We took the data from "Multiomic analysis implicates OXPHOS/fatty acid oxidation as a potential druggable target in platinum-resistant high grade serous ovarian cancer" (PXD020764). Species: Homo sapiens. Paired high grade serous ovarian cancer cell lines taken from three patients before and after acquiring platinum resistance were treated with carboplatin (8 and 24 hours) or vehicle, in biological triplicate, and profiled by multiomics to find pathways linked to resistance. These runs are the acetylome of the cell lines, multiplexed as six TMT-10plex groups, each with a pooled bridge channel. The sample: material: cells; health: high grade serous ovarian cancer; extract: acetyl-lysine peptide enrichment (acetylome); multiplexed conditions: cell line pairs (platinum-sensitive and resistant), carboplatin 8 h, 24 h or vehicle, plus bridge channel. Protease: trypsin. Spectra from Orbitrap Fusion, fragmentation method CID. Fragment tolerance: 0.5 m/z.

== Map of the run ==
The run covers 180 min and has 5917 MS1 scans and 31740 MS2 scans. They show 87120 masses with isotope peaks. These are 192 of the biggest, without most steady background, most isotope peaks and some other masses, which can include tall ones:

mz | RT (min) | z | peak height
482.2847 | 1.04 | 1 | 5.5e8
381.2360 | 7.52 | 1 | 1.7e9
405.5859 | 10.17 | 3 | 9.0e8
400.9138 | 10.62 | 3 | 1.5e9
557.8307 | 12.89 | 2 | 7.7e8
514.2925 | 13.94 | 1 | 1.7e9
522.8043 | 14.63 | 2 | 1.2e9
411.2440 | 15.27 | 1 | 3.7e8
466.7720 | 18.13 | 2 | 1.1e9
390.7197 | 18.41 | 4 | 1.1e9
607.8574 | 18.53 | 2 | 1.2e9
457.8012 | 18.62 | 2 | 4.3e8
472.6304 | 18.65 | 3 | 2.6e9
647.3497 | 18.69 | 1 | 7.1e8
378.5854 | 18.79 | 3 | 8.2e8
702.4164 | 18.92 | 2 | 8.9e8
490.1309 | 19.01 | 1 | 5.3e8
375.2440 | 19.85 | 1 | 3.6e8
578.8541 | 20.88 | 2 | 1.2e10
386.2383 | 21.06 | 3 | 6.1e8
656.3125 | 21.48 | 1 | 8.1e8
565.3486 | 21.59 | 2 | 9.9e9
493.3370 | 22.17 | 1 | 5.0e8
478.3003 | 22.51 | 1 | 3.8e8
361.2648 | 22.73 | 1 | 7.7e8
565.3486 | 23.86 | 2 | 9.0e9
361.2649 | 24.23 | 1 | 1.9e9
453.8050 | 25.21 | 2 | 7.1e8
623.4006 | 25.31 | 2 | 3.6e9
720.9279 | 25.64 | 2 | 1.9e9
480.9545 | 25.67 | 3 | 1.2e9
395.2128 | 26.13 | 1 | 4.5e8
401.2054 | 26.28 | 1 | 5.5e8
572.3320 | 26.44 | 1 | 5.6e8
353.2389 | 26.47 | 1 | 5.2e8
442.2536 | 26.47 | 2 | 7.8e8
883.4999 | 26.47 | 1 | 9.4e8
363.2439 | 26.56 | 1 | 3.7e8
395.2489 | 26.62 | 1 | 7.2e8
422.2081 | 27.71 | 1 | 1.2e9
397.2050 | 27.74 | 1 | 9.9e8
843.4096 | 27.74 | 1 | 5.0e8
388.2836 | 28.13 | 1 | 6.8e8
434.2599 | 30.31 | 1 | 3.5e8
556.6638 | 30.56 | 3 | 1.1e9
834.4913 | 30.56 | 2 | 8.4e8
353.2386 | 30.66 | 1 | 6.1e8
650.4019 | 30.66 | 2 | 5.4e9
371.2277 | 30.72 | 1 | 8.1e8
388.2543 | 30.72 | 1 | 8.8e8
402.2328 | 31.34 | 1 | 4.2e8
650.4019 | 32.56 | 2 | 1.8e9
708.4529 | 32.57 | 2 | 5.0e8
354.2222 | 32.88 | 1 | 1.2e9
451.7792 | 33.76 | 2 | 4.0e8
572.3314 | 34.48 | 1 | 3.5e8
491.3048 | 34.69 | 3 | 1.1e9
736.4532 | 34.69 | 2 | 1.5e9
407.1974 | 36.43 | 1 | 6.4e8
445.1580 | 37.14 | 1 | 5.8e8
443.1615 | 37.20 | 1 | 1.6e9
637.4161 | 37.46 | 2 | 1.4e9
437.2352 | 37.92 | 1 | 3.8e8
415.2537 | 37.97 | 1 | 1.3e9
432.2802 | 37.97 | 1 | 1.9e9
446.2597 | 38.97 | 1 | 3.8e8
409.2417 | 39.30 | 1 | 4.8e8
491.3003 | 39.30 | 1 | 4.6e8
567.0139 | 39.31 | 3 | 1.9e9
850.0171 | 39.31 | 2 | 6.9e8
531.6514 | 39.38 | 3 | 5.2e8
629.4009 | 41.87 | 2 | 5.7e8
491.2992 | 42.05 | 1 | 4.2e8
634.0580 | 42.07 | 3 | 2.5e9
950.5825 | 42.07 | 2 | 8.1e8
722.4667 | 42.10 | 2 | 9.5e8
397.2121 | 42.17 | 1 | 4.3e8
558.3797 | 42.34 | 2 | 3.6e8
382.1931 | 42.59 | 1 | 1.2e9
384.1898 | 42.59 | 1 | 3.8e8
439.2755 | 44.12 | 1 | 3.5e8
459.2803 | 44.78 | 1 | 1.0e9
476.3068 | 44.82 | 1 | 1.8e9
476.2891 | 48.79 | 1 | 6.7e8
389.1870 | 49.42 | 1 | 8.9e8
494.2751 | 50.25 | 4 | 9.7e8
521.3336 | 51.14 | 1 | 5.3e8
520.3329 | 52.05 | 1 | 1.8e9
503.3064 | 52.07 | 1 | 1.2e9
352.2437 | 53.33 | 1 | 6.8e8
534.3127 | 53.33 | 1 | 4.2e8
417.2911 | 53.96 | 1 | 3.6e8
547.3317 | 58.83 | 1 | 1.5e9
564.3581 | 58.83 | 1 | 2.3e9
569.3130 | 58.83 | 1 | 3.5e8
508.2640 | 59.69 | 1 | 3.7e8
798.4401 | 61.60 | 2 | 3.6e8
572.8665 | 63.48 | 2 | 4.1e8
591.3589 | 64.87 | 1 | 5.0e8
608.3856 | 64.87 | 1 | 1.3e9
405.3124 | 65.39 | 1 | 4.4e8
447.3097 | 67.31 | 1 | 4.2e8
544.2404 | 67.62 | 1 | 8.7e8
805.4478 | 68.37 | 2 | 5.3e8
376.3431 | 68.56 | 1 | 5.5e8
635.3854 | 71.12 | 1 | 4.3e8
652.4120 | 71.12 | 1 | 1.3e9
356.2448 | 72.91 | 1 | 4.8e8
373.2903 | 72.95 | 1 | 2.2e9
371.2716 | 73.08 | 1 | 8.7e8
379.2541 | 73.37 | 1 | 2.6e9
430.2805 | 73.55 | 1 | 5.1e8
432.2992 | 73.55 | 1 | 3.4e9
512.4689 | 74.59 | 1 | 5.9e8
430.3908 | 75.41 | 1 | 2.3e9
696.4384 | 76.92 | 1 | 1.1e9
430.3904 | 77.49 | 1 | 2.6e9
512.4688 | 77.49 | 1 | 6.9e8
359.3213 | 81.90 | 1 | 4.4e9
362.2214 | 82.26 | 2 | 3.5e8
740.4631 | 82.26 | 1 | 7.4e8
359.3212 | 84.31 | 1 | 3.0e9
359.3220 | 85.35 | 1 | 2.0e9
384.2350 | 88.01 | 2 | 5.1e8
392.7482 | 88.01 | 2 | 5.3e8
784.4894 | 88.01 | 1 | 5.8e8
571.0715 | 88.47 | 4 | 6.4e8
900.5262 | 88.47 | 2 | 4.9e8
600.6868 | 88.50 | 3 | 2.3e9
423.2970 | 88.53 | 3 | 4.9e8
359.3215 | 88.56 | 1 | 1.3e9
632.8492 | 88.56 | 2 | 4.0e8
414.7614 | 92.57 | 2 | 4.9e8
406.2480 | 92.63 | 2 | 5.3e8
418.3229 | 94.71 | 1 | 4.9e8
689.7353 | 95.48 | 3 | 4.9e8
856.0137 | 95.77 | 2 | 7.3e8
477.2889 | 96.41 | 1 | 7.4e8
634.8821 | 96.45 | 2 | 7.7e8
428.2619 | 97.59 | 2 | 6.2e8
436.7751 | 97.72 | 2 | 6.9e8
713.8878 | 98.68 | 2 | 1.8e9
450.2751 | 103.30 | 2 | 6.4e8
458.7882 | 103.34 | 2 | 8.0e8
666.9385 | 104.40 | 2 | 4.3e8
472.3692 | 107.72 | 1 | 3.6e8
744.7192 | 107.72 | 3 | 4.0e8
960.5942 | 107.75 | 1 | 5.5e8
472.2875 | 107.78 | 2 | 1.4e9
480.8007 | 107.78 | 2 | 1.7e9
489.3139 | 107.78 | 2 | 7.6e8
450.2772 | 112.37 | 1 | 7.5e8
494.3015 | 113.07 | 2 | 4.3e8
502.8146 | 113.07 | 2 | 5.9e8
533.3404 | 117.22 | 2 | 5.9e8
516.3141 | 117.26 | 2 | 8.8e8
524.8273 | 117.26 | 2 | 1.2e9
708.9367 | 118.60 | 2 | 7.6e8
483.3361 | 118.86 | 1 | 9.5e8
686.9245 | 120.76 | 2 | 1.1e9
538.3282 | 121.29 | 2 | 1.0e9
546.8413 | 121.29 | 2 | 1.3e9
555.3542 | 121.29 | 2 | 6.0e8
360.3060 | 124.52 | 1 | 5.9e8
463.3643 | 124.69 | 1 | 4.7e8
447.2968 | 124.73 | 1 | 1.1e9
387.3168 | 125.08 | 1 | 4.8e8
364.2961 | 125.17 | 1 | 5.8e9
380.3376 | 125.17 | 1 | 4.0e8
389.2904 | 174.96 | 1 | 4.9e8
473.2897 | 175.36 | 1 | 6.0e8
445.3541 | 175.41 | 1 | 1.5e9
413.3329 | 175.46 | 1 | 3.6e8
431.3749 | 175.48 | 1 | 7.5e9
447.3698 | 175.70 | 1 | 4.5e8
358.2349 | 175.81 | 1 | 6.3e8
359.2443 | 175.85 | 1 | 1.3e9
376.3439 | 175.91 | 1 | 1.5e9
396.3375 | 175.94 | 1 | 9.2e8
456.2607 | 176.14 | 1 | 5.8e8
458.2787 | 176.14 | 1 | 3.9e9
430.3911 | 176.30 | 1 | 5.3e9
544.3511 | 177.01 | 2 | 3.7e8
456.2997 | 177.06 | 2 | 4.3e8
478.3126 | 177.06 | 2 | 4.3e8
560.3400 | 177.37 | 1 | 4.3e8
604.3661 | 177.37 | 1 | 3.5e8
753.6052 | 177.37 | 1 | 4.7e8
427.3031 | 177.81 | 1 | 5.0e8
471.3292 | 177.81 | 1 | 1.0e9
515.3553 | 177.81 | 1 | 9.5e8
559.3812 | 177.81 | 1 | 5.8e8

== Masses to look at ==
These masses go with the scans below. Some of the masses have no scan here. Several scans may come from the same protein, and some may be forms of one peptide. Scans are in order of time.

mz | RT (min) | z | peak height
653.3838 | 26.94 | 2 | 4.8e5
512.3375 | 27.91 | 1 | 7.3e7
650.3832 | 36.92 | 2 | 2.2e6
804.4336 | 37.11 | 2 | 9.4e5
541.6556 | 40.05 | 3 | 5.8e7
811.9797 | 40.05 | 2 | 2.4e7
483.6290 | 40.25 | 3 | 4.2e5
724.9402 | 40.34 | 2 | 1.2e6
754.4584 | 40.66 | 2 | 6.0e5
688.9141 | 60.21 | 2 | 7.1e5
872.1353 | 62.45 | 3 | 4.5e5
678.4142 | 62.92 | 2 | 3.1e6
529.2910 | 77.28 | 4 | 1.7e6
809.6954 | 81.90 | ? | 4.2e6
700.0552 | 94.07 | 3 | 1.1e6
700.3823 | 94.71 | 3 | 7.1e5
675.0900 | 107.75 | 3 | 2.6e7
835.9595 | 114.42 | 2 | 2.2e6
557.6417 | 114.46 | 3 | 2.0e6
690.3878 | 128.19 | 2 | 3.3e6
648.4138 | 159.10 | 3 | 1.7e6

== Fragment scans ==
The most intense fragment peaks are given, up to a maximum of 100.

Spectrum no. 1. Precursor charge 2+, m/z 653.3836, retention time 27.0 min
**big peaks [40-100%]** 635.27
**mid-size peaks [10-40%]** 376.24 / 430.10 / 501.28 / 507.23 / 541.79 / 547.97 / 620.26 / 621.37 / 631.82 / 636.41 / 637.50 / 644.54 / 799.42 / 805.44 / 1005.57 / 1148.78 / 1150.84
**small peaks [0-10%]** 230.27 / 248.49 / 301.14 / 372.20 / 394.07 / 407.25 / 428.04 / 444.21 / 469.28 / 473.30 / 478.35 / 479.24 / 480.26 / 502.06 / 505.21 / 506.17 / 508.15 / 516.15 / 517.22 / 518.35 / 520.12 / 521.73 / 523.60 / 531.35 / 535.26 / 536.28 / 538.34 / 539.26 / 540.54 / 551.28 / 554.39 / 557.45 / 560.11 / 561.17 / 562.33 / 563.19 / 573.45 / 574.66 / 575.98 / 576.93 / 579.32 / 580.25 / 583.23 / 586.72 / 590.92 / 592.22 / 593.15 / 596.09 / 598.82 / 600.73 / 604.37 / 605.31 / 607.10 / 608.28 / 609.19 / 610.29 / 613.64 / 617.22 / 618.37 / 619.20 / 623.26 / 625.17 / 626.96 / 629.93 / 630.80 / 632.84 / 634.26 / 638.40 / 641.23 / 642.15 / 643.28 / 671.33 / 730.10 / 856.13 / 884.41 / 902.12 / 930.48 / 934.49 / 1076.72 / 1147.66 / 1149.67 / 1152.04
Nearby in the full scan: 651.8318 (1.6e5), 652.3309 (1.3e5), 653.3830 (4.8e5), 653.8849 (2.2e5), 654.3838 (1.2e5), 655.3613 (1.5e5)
Matched peaks: y3 at 635.27, precursor-18^2+ at 644.54, y2 at 507.23, y3 13C at 636.41, y1 at 376.24, y6 at 1005.57, b3 at 501.28, y4 at 805.44, b5 at 799.42, y5 at 934.49, b6 at 930.48, b1 at 301.14, b2 at 372.20, b4 at 671.33, a3 at 473.30, y2 13C at 508.15
Proposed peptides:
* (tmt)-AAEK(ac)QMK(tmt) 99%
From: Calreticulin (CALR, P27797)

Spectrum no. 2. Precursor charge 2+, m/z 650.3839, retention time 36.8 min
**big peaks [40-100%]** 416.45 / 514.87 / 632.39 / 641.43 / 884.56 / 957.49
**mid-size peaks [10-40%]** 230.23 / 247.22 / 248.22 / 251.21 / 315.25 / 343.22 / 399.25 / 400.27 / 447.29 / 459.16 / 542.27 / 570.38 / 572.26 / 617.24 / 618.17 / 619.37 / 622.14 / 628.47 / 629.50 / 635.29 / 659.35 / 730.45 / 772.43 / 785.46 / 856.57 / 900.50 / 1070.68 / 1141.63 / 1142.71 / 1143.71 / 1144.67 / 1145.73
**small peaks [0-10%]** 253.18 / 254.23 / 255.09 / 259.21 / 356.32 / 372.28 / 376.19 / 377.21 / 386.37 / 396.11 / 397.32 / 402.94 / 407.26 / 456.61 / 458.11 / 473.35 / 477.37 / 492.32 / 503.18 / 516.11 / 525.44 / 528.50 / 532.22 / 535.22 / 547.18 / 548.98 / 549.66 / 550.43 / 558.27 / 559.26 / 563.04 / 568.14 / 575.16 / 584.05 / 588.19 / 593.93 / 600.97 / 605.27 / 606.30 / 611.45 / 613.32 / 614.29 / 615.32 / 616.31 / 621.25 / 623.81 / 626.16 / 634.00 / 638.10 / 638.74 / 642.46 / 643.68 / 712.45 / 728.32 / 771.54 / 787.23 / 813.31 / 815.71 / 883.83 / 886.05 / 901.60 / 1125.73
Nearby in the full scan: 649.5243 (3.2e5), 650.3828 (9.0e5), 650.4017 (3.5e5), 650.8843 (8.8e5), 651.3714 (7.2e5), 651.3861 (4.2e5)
Matched peaks: b7 at 884.56, y10 at 957.49, b3 at 570.38, y8 at 730.45, b6 at 785.46, y4-17 at 399.25, b2 at 400.27, a7 at 856.57, y7 at 659.35, b1 at 343.22, y9 at 900.50, y6 at 572.26, a1 at 315.25, a3 at 542.27, a2 at 372.28, b10 at 1125.73, b5 at 728.32, y8-18 at 712.45, y9 13C at 901.60
Proposed peptides:
* (tmt)-LGK(ac)ASGVPSGR 99%
From: tRNA (guanine(26)-N(2))-dimethyltransferase (TRMT1, Q9NXH9)

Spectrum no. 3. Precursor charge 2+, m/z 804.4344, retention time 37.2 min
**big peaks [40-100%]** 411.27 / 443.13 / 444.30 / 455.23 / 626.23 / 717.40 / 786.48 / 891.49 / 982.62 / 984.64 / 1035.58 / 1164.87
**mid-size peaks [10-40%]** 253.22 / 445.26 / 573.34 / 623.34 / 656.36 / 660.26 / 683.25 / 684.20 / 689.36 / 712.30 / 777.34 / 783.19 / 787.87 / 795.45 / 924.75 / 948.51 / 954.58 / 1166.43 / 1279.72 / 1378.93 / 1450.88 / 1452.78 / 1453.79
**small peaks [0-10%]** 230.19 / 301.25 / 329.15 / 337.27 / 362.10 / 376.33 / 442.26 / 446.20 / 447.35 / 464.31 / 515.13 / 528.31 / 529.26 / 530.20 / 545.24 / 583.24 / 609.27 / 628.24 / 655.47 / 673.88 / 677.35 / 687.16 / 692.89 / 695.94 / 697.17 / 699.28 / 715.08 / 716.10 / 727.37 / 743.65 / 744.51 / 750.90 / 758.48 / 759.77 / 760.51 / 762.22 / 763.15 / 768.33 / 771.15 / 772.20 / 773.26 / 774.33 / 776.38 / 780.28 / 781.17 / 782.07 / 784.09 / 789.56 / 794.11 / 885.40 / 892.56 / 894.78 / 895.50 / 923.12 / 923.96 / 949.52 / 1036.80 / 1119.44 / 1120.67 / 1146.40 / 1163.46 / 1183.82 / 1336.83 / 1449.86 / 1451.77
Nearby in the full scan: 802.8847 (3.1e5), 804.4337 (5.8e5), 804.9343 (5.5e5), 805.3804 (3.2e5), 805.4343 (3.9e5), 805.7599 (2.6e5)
Matched peaks: y11 at 1164.87, b8 at 982.62, y8 at 891.49, b5 at 717.40, y10 at 1035.58, y5 at 626.23, b3 at 573.34, y9 at 948.51, b4 at 660.26, y12 at 1279.72, precursor-18^2+ at 795.45, a5 at 689.36, a8 at 954.58, a3 at 545.24, y7-18 at 776.38, b11 at 1336.83, b1 at 329.15, a1 at 301.25, y5-17 at 609.27, y8 13C at 892.56, y3 at 442.26, y9 13C at 949.52
Proposed peptides:
* (tmt)-VDESGPPAPSK(ac)PR 99%
From: Sister chromatid cohesion protein PDS5 homolog A (PDS5A, Q29RF7)

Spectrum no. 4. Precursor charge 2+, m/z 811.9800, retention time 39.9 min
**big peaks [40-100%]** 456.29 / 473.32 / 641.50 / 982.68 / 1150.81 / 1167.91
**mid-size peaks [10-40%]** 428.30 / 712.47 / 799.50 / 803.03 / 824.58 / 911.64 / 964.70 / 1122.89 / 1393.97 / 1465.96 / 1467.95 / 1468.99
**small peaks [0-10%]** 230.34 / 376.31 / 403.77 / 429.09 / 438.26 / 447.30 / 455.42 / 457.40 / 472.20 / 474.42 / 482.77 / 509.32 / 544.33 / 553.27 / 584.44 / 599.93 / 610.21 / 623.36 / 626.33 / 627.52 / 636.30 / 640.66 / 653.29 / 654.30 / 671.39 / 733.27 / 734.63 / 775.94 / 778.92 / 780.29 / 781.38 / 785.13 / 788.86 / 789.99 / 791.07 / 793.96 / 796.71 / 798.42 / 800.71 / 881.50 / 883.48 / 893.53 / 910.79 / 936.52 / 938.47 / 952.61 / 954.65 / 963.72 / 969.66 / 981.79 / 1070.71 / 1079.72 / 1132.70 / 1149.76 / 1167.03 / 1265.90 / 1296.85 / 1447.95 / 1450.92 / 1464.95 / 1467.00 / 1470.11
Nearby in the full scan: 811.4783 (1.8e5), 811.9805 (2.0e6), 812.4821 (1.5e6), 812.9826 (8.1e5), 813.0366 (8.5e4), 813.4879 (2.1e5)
Matched peaks: y2 at 473.32, y4 at 641.50, b9 at 1150.81, y9 at 1167.91, b7 at 982.68, b2 at 456.29, b6 at 911.64, y5 at 712.47, precursor-18^2+ at 803.03, y6 at 799.50, a2 at 428.30, b7-18 at 964.70, b5 at 824.58, a7 at 954.65, y7 at 969.66, y1 at 376.31, b4 at 654.30, b6-18 at 893.53, y2-18 at 455.42, y3 at 544.33, y9-18 at 1149.76, b8 at 1079.72, a6 at 883.48, y2 13C at 474.42, y10 at 1296.85, y8 at 1070.71, b2 13C at 457.40
Proposed peptides:
* (tmt)-PEPTK(ac)SAPAPK(tmt) 99%
From: Histone H2B type 1-D (H2BC5, P58876)

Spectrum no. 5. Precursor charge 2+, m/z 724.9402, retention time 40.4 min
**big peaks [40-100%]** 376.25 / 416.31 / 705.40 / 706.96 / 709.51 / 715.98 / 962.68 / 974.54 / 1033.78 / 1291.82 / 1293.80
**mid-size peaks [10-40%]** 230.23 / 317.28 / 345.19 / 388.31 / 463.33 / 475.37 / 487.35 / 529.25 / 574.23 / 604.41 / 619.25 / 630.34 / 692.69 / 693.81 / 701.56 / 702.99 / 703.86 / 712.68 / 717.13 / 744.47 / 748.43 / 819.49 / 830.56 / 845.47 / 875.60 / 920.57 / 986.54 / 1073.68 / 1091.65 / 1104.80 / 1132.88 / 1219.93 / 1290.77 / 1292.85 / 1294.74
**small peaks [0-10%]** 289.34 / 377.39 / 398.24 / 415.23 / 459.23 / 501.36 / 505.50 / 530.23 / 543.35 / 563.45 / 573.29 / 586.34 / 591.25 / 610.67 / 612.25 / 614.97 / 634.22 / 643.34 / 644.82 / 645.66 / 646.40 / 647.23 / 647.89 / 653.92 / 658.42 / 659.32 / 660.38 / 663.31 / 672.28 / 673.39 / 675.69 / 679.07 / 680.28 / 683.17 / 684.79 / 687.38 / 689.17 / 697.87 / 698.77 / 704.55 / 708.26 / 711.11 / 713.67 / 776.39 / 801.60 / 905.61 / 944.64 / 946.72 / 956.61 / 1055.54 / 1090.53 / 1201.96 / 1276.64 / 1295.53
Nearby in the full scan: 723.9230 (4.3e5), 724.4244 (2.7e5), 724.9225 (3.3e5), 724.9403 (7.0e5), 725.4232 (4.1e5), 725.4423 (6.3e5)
Matched peaks: precursor-18^2+ at 715.98, y7 at 1033.78, y1 at 376.25, b2 at 416.31, y6 at 962.68, y4 at 705.40, b7 at 974.54, y2 at 475.37, b8 at 1073.68, b3 at 487.35, b1 at 317.28, y5 at 875.60, y3 at 604.41, b6 at 845.47, b5 at 744.47, b4 at 574.23, a2 at 388.31, b7-18 at 956.61, y6-18 at 944.64, a1 at 289.34, y3-18 at 586.34, b8-18 at 1055.54, b2-18 at 398.24, y4-18 at 687.38, y1 13C at 377.39
Proposed peptides:
* (tmt)-SVASK(ac)TEVK(tmt) 99%
From: Histone-lysine N-methyltransferase NSD3 (NSD3, Q9BZ95)

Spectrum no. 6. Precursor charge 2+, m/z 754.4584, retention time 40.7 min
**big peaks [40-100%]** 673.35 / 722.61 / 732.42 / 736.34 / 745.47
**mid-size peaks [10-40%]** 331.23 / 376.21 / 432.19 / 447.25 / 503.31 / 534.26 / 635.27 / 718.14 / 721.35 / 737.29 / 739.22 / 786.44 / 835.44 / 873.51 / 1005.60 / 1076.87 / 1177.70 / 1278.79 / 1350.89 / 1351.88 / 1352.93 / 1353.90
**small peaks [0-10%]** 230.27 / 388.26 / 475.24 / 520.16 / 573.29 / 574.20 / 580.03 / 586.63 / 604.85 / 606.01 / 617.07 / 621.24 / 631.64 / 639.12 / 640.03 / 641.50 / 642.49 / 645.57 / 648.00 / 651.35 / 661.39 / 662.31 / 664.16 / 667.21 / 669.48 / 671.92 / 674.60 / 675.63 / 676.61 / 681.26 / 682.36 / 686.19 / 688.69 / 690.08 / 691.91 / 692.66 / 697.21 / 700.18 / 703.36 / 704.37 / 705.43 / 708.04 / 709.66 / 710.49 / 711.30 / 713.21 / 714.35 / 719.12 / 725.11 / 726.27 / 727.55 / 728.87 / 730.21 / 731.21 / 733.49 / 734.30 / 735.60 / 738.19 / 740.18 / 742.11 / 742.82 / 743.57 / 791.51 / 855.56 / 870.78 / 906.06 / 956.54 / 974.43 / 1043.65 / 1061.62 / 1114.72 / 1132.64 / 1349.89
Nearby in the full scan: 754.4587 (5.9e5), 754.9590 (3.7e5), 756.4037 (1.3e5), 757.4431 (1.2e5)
Matched peaks: y5 at 722.61, precursor-18^2+ at 745.47, b4 at 673.35, b5 at 786.44, y6 at 835.44, y4 at 635.27, y7 at 1005.60, y9 at 1177.70, y1 at 376.21, y3 at 534.26, b6 at 873.51, b2 at 432.19, b3 at 503.31, y2 at 447.25, b1 at 331.23, b7 at 974.43, b8 at 1061.62, a3 at 475.24, b9 at 1132.64, b7-18 at 956.54, y5-18 at 704.37, b6-18 at 855.56
Proposed peptides:
* (tmt)-TTAK(ac)LSTSAK(tmt) 99%
From: Ubiquitin-conjugating enzyme E2 E3 (UBE2E3, Q969T4)

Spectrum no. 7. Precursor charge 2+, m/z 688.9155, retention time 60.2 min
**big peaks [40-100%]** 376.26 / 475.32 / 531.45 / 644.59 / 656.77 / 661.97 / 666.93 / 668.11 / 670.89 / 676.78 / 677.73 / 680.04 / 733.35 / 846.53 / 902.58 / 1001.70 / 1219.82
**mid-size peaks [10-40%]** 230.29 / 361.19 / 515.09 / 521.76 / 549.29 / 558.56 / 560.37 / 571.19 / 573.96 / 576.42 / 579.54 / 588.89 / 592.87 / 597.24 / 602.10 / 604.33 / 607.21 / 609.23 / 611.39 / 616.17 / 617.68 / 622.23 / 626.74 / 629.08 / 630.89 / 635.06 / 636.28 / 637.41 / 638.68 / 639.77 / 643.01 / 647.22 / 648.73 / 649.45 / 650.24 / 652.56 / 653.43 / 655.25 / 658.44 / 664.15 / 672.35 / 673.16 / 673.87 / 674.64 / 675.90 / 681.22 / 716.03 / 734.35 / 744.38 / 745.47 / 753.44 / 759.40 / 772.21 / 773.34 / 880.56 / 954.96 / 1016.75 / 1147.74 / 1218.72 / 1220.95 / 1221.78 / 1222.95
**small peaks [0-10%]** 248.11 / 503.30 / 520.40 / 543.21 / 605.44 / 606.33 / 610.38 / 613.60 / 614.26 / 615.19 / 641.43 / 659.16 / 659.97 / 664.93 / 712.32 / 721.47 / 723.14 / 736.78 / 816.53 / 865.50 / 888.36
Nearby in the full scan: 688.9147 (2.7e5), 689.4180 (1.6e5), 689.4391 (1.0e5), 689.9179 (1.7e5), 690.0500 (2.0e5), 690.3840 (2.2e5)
Matched peaks: precursor-18^2+ at 680.04, b3 at 644.59, b2 at 531.45, y1 at 376.26, b5 at 902.58, y4 at 733.35, y2 at 475.32, y5 at 846.53, b6 at 1001.70, y3 at 604.33, y6 at 1016.75, b4 at 773.34, y4 13C at 734.35, b1 at 361.19, a2 at 503.30, y3 13C at 605.44
Proposed peptides:
* (tmt)-MK(ac)IEEVK(tmt) 99%
From: RuvB-like 1 (RUVBL1, Q9Y265)

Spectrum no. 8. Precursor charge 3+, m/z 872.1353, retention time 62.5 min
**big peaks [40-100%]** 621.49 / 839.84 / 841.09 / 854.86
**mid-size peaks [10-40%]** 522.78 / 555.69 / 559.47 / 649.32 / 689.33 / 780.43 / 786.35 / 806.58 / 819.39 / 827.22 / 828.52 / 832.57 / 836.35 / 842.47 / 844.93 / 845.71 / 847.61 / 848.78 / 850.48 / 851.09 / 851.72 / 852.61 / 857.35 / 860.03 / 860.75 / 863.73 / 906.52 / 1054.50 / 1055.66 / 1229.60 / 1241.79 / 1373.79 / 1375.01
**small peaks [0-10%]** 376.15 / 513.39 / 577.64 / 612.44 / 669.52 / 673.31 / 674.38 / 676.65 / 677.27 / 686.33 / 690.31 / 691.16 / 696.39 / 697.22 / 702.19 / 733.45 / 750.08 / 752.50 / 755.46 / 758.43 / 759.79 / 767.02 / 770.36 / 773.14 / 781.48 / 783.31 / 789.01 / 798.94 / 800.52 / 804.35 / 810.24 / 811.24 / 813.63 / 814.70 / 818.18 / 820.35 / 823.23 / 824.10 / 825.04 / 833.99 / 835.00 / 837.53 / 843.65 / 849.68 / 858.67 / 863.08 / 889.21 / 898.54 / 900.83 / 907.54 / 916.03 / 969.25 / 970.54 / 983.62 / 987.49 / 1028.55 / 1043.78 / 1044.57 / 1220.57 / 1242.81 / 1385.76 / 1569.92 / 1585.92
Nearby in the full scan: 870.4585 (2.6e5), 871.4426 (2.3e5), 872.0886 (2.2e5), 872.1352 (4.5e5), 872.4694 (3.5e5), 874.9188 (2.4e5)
Matched peaks: b14^2+ at 854.86, y8^2+ at 621.49, y4 at 819.39, y5 at 906.52, b11 at 1373.79, b8^2+ or y6^2+ at 522.78, b5 or b13^2+ at 786.35, y3 at 649.32, b17-18^2+ at 1054.50, b16^2+ at 983.62, y1 at 376.15, b4 at 673.31, y9^2+ or y16^3+ at 686.33, y4 13C at 820.35, y5 13C at 907.54, y12^2+ at 814.70, a5 at 758.43, y16^2+ at 1028.55, b7 at 987.49, b15^2+ at 898.54
Proposed peptides:
* (tmt)-SLENLNSGTVEPTHSK(ac)C(cam)LK(tmt) 99%
From: Bifunctional 3'-5' exonuclease/ATP-dependent helicase WRN (WRN, Q14191)

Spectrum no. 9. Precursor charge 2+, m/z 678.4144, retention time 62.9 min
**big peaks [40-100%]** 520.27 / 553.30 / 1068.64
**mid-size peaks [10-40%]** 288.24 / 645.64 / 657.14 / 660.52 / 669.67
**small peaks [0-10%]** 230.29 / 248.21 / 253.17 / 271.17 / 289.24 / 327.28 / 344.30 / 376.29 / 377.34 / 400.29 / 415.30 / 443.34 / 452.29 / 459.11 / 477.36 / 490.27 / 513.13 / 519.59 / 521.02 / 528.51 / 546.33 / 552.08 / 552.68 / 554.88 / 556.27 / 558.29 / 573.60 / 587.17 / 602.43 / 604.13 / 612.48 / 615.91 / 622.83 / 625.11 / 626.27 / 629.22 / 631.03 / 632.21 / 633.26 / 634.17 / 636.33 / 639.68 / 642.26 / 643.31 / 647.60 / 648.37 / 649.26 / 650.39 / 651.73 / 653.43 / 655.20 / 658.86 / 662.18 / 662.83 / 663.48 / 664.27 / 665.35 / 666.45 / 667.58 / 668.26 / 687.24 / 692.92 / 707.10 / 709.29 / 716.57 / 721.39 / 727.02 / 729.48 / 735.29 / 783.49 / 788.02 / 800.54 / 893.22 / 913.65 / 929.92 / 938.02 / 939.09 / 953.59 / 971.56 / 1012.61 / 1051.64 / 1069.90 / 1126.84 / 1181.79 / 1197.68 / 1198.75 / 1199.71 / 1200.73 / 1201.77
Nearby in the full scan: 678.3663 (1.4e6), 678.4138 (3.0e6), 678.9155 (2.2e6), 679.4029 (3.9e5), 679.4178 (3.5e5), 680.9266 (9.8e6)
Matched peaks: b7 at 1068.64, y2 at 288.24, precursor-18^2+ at 669.67, y7 at 913.65, b3 or y4-17 at 556.27, b2 at 443.34, b1 at 344.30, y6 at 800.54, y8 at 1012.61, b7-17 at 1051.64, a2 at 415.30, b8 at 1181.79, b6 at 953.59
Proposed peptides:
* (tmt)-NVLINK(ac)DIR 99%
From: Calreticulin (CALR, P27797)

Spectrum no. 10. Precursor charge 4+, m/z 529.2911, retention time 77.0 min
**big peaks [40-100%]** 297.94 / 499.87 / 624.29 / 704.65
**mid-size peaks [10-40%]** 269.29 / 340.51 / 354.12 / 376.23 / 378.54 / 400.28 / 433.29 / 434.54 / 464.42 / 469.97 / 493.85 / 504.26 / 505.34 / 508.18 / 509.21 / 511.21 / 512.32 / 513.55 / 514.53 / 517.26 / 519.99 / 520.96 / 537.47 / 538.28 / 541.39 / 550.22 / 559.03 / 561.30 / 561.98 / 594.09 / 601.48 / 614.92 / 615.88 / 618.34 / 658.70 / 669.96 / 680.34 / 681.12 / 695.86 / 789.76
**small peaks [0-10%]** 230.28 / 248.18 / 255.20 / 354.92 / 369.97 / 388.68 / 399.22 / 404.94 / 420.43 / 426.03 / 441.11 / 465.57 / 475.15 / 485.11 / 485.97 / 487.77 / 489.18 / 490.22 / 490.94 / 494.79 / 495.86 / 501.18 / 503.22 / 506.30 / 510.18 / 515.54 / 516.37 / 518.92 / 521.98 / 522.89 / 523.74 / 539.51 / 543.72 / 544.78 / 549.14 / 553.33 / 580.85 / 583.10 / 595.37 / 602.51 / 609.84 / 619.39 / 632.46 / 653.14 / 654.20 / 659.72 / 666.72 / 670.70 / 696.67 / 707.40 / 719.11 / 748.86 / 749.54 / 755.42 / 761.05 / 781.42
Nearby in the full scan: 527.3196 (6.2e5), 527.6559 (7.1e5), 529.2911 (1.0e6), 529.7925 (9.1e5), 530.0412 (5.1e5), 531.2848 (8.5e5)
Matched peaks: y10^2+ at 704.65, y9^2+ or b9^2+ at 624.29, b7^2+ at 499.87, b4^2+ at 297.94, y4 at 618.34, y2 at 433.29, y3 at 504.26, b3^2+ at 269.29, b2 at 400.28, y8^2+ at 559.03, b10^2+ at 680.34, y1 at 376.23, y3 13C at 505.34, y4 13C at 619.39, b5 at 707.40, b11^2+ at 748.86, y5 at 755.42
Proposed peptides:
* (tmt)-GLHGIC(cam)MTFLHNAGK(tmt) 99%
From: Stanniocalcin-2 (STC2, O76061)

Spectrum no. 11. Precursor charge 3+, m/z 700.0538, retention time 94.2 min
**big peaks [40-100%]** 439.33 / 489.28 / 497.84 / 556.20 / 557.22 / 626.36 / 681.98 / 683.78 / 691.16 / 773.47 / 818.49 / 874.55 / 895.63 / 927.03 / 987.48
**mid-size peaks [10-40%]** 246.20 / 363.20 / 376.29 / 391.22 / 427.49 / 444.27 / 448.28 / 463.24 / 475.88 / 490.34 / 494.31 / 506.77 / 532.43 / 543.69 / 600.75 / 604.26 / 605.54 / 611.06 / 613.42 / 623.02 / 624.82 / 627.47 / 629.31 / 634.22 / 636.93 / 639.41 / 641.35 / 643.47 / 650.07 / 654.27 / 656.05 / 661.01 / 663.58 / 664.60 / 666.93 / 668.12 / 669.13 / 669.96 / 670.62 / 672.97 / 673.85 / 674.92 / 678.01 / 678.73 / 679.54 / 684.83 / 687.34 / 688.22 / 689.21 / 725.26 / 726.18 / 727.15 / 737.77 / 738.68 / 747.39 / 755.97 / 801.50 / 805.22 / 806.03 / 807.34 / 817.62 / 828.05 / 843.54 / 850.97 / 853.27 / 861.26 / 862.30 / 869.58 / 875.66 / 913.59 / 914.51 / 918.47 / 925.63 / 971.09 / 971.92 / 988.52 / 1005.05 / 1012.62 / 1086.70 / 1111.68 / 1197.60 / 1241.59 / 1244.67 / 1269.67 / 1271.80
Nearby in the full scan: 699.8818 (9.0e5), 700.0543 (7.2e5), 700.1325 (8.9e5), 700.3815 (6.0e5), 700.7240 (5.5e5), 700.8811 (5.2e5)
Matched peaks: y7 at 874.55, b15^2+ at 927.03, b8-18^2+ at 497.84, y5 at 626.36, b7-18 at 895.63, y6 at 773.47, y8 at 987.48, y4 at 489.28, b3 at 557.22, b9^2+ at 556.20, y9 at 1086.70, y12^2+ at 687.34, b11^2+ at 663.58, b8 at 1012.62, b8^2+ at 506.77, y8^2+ at 494.31, y2 at 246.20, b7 at 913.59, y5 13C at 627.47, y8 13C at 988.52, b9 at 1111.68, b2 at 444.27, y15^2+ at 828.05, y7 13C at 875.66, y11^2+ at 636.93, y4 13C at 490.34
Proposed peptides:
* (tmt)-VDLPATSVVITFHNEAR 99%
From: Polypeptide N-acetylgalactosaminyltransferase 2 (GALNT2, Q10471)

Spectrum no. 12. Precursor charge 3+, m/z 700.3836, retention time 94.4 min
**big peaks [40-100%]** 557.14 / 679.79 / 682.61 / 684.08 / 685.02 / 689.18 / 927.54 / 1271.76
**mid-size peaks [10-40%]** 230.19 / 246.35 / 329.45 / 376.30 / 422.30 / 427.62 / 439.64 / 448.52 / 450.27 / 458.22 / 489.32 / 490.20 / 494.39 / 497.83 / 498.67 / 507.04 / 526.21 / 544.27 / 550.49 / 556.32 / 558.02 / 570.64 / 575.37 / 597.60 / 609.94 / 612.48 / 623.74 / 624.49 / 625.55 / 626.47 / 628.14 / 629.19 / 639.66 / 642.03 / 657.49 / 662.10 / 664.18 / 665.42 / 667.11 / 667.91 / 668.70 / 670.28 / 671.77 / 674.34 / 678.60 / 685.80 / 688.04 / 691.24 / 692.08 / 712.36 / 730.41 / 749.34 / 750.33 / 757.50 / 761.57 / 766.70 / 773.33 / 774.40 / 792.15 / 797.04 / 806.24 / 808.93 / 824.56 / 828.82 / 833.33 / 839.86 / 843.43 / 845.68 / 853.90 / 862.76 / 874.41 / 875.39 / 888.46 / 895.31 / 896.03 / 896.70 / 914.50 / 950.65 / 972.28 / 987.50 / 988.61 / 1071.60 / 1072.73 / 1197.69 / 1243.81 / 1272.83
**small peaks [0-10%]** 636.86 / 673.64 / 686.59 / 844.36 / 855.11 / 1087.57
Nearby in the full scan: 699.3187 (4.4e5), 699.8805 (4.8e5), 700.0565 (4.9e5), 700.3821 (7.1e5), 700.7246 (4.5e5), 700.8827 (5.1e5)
Against scan 11, the neutral mass is about 0.99 Da heavier. Recurring here: that scan's b3, b8^2+ and b9^2+.
Matched peaks: b15^2+ at 927.54, b3 at 557.14, b8-18^2+ at 497.83, y7 at 875.39, y8 at 988.61, y12^2+ at 688.04, b8^2+ at 507.04, b9^2+ at 556.32, b3 13C at 558.02, y9^2+ at 544.27, y9 at 1087.57
Proposed peptides:
* (tmt)-VDLPATSVVITFHN(deam)EAR 55%
From: Polypeptide N-acetylgalactosaminyltransferase 2 (GALNT2, Q10471), if the peptide is right

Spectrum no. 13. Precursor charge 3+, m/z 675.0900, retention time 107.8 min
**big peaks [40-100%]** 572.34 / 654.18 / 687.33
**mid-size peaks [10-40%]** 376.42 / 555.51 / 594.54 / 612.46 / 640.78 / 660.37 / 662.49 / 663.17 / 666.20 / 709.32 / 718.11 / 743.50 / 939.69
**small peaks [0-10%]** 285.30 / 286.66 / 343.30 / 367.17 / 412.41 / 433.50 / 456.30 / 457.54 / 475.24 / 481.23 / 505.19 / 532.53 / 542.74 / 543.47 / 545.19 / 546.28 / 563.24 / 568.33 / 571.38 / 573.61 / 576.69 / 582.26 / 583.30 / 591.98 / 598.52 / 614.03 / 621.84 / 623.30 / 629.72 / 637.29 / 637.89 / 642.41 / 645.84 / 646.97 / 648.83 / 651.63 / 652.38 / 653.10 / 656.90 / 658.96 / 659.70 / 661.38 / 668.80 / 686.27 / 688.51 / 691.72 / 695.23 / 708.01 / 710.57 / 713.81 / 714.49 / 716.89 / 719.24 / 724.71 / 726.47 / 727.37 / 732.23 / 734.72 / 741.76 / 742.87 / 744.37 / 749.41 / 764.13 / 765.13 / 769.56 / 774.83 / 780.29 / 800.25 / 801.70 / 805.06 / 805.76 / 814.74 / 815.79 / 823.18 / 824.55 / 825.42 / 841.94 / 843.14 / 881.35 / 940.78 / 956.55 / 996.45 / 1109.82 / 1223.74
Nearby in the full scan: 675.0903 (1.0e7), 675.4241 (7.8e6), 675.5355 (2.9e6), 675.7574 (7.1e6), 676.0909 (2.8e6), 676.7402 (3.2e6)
Matched peaks: y4 at 687.33, y3 at 572.34, b5 at 743.50, b9^2+ at 612.46, b8^2+ at 555.51, b10-17^2+ or b10-18^2+ at 660.37, b7 at 939.69, y9^2+ at 640.78, y1 at 376.42, b4 at 642.41, b10^2+ at 668.80, b5 13C at 744.37, y2 at 475.24, y4 13C at 688.51, b1 at 343.30, b9 at 1223.74, b2 at 456.30, b8 at 1109.82, b7 13C at 940.78
Proposed peptides:
* (tmt)-IISVTPVK(ac)NIDPVK(tmt) 99%
From: Sister chromatid cohesion protein PDS5 homolog A (PDS5A, Q29RF7)

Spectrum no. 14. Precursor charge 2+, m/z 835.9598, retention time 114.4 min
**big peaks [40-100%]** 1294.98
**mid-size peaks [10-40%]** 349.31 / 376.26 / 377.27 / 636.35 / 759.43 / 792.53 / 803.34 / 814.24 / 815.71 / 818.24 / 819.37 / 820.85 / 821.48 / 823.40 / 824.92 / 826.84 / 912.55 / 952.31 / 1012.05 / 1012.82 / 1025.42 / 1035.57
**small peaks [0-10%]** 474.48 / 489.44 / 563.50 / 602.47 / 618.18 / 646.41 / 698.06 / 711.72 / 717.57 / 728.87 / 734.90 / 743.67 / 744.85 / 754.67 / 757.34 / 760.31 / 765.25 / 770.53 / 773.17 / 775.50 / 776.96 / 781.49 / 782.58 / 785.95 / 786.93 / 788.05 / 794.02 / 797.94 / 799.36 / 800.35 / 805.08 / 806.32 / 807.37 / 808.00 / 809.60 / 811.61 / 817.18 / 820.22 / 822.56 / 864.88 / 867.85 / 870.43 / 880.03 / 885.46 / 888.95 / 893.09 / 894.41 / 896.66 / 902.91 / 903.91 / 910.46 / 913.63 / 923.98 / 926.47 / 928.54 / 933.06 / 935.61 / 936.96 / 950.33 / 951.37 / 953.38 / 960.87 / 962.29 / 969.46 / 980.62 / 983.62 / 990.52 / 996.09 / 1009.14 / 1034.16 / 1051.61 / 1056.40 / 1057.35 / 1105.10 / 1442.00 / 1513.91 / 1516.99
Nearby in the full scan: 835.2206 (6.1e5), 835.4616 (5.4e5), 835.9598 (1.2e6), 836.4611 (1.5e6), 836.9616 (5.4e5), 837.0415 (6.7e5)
Matched peaks: y11 at 1294.98, b1 at 377.27, b5 at 759.43, y7 at 912.55, y5 at 636.35, b7 at 1035.57, a1 at 349.31, precursor-18^2+ at 826.84, y8 at 1025.42, y6 at 765.25, y7 13C at 913.63, b4 at 646.41, b5 13C at 760.31, y7-18 at 894.41, b2 at 474.48
Proposed peptides:
* (tmt)-FPTAIFESK(ac)GFR 99%
From: Histone-lysine N-methyltransferase NSD3 (NSD3, Q9BZ95)

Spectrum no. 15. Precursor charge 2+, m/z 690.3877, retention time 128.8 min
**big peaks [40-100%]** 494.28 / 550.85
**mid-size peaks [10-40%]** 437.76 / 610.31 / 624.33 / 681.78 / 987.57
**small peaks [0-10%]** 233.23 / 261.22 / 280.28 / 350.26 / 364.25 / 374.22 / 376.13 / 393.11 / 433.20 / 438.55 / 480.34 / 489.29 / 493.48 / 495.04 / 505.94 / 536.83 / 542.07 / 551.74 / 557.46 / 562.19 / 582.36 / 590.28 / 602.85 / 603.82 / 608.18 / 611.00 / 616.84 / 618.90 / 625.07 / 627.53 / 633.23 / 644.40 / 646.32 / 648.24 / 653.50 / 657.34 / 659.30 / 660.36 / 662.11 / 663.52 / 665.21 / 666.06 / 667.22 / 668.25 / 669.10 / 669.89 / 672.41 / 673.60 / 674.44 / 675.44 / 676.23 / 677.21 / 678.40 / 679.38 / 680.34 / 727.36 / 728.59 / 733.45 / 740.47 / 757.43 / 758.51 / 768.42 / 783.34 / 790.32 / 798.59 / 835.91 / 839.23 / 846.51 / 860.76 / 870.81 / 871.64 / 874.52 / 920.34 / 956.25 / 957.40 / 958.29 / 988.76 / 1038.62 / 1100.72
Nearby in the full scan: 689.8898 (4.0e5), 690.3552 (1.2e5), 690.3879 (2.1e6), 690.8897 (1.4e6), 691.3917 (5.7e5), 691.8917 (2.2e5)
Matched peaks: b7^2+ at 550.85, b6^2+ at 494.28, b8^2+ at 624.33, b5^2+ at 437.76, b6 at 987.57, b5 at 874.52, b4 at 727.36, b7 at 1100.72, y3-17 at 376.13, y5 at 653.50, y6 at 790.32, b3 at 590.28, y4-17 at 489.29, y2 at 280.28, y3 at 393.11, b6 13C at 988.76
Proposed peptides:
* (tmt)-VNFHFILFN 99%
From: Ubiquitin carboxyl-terminal hydrolase isozyme L1 (UCHL1, P09936)

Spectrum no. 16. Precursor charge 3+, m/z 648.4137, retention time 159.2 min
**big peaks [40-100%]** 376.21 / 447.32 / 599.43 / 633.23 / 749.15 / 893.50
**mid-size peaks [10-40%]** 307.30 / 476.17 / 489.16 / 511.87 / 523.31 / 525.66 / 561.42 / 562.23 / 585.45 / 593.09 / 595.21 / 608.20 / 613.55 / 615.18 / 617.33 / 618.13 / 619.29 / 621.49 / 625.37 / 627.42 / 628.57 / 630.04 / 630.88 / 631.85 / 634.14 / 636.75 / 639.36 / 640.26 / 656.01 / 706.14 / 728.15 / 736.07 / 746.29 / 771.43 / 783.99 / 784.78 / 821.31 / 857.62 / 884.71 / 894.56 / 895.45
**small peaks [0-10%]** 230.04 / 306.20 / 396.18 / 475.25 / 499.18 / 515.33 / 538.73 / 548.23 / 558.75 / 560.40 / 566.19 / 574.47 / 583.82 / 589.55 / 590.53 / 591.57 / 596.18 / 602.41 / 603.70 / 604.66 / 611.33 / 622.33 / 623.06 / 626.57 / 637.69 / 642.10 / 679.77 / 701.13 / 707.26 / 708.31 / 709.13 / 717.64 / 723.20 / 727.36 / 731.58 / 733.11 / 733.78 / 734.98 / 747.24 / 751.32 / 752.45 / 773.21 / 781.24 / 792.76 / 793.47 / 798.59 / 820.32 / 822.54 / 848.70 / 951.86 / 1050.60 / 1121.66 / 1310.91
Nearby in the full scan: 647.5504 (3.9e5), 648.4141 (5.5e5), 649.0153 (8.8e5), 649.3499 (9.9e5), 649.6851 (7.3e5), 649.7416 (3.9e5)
Matched peaks: b8^2+ at 599.43, y3 at 633.23, y5 at 893.50, y2 at 447.32, y1 at 376.21, b10^2+ at 749.15, b7^2+ at 525.66, y5 13C at 894.56, b9^2+ at 656.01, y4 at 746.29, b6^2+ at 476.17, y3 13C at 634.14, y4 13C at 747.24, b8-18^2+ at 590.53, b7 at 1050.60, b9 at 1310.91, b3-17 at 611.33
Proposed peptides:
* (tmt)-ELRPLLVFIWAK(tmt) 99%
From: Regulatory-associated protein of mTOR (RPTOR, Q8N122)

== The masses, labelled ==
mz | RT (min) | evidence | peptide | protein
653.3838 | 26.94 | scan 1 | (tmt)-AAEK(ac)QMK(tmt) | CALR
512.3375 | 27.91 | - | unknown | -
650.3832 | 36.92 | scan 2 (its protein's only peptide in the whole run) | (tmt)-LGK(ac)ASGVPSGR | TRMT1 (rests on one peptide)
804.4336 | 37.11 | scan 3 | (tmt)-VDESGPPAPSK(ac)PR | PDS5A
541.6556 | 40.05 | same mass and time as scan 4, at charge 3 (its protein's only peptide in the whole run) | (tmt)-PEPTK(ac)SAPAPK(tmt) | H2BC5 (rests on one peptide)
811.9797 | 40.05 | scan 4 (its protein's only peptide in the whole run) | (tmt)-PEPTK(ac)SAPAPK(tmt) | H2BC5 (rests on one peptide)
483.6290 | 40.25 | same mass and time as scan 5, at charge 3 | (tmt)-SVASK(ac)TEVK(tmt) | NSD3
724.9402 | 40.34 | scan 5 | (tmt)-SVASK(ac)TEVK(tmt) | NSD3
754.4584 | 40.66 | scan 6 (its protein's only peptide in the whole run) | (tmt)-TTAK(ac)LSTSAK(tmt) | UBE2E3 (rests on one peptide)
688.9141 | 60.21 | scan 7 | (tmt)-MK(ac)IEEVK(tmt) | RUVBL1
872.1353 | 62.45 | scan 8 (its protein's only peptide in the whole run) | (tmt)-SLENLNSGTVEPTHSK(ac)C(cam)LK(tmt) | WRN (rests on one peptide)
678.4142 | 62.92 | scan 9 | (tmt)-NVLINK(ac)DIR | CALR
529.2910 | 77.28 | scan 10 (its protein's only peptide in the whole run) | (tmt)-GLHGIC(cam)MTFLHNAGK(tmt) | STC2 (rests on one peptide)
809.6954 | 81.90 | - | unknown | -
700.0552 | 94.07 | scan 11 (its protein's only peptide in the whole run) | (tmt)-VDLPATSVVITFHNEAR | GALNT2 (rests on one peptide)
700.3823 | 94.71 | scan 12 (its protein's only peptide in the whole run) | (tmt)-VDLPATSVVITFHN(deam)EAR (uncertain) | GALNT2, if the peptide is right (rests on one peptide)
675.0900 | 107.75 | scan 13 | (tmt)-IISVTPVK(ac)NIDPVK(tmt) | PDS5A
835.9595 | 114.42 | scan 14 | (tmt)-FPTAIFESK(ac)GFR | NSD3
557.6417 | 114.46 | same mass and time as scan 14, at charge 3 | (tmt)-FPTAIFESK(ac)GFR | NSD3
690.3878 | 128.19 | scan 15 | (tmt)-VNFHFILFN | UCHL1
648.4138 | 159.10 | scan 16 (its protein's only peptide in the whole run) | (tmt)-ELRPLLVFIWAK(tmt) | RPTOR (rests on one peptide)

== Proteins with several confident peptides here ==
- Scans 1 and 9: 2 peptides of Calreticulin (CALR, P27797). These scans cover residues 154-162 and 352-358 of its 417 residues.
- Scans 3 and 13: 2 peptides of Sister chromatid cohesion protein PDS5 homolog A (PDS5A, Q29RF7). These scans cover residues 1204-1217 and 1257-1269 of its 1337 residues.
- Scans 5 and 14: 2 peptides of Histone-lysine N-methyltransferase NSD3 (NSD3, Q9BZ95). These scans cover residues 409-417 and 782-793 of its 1437 residues.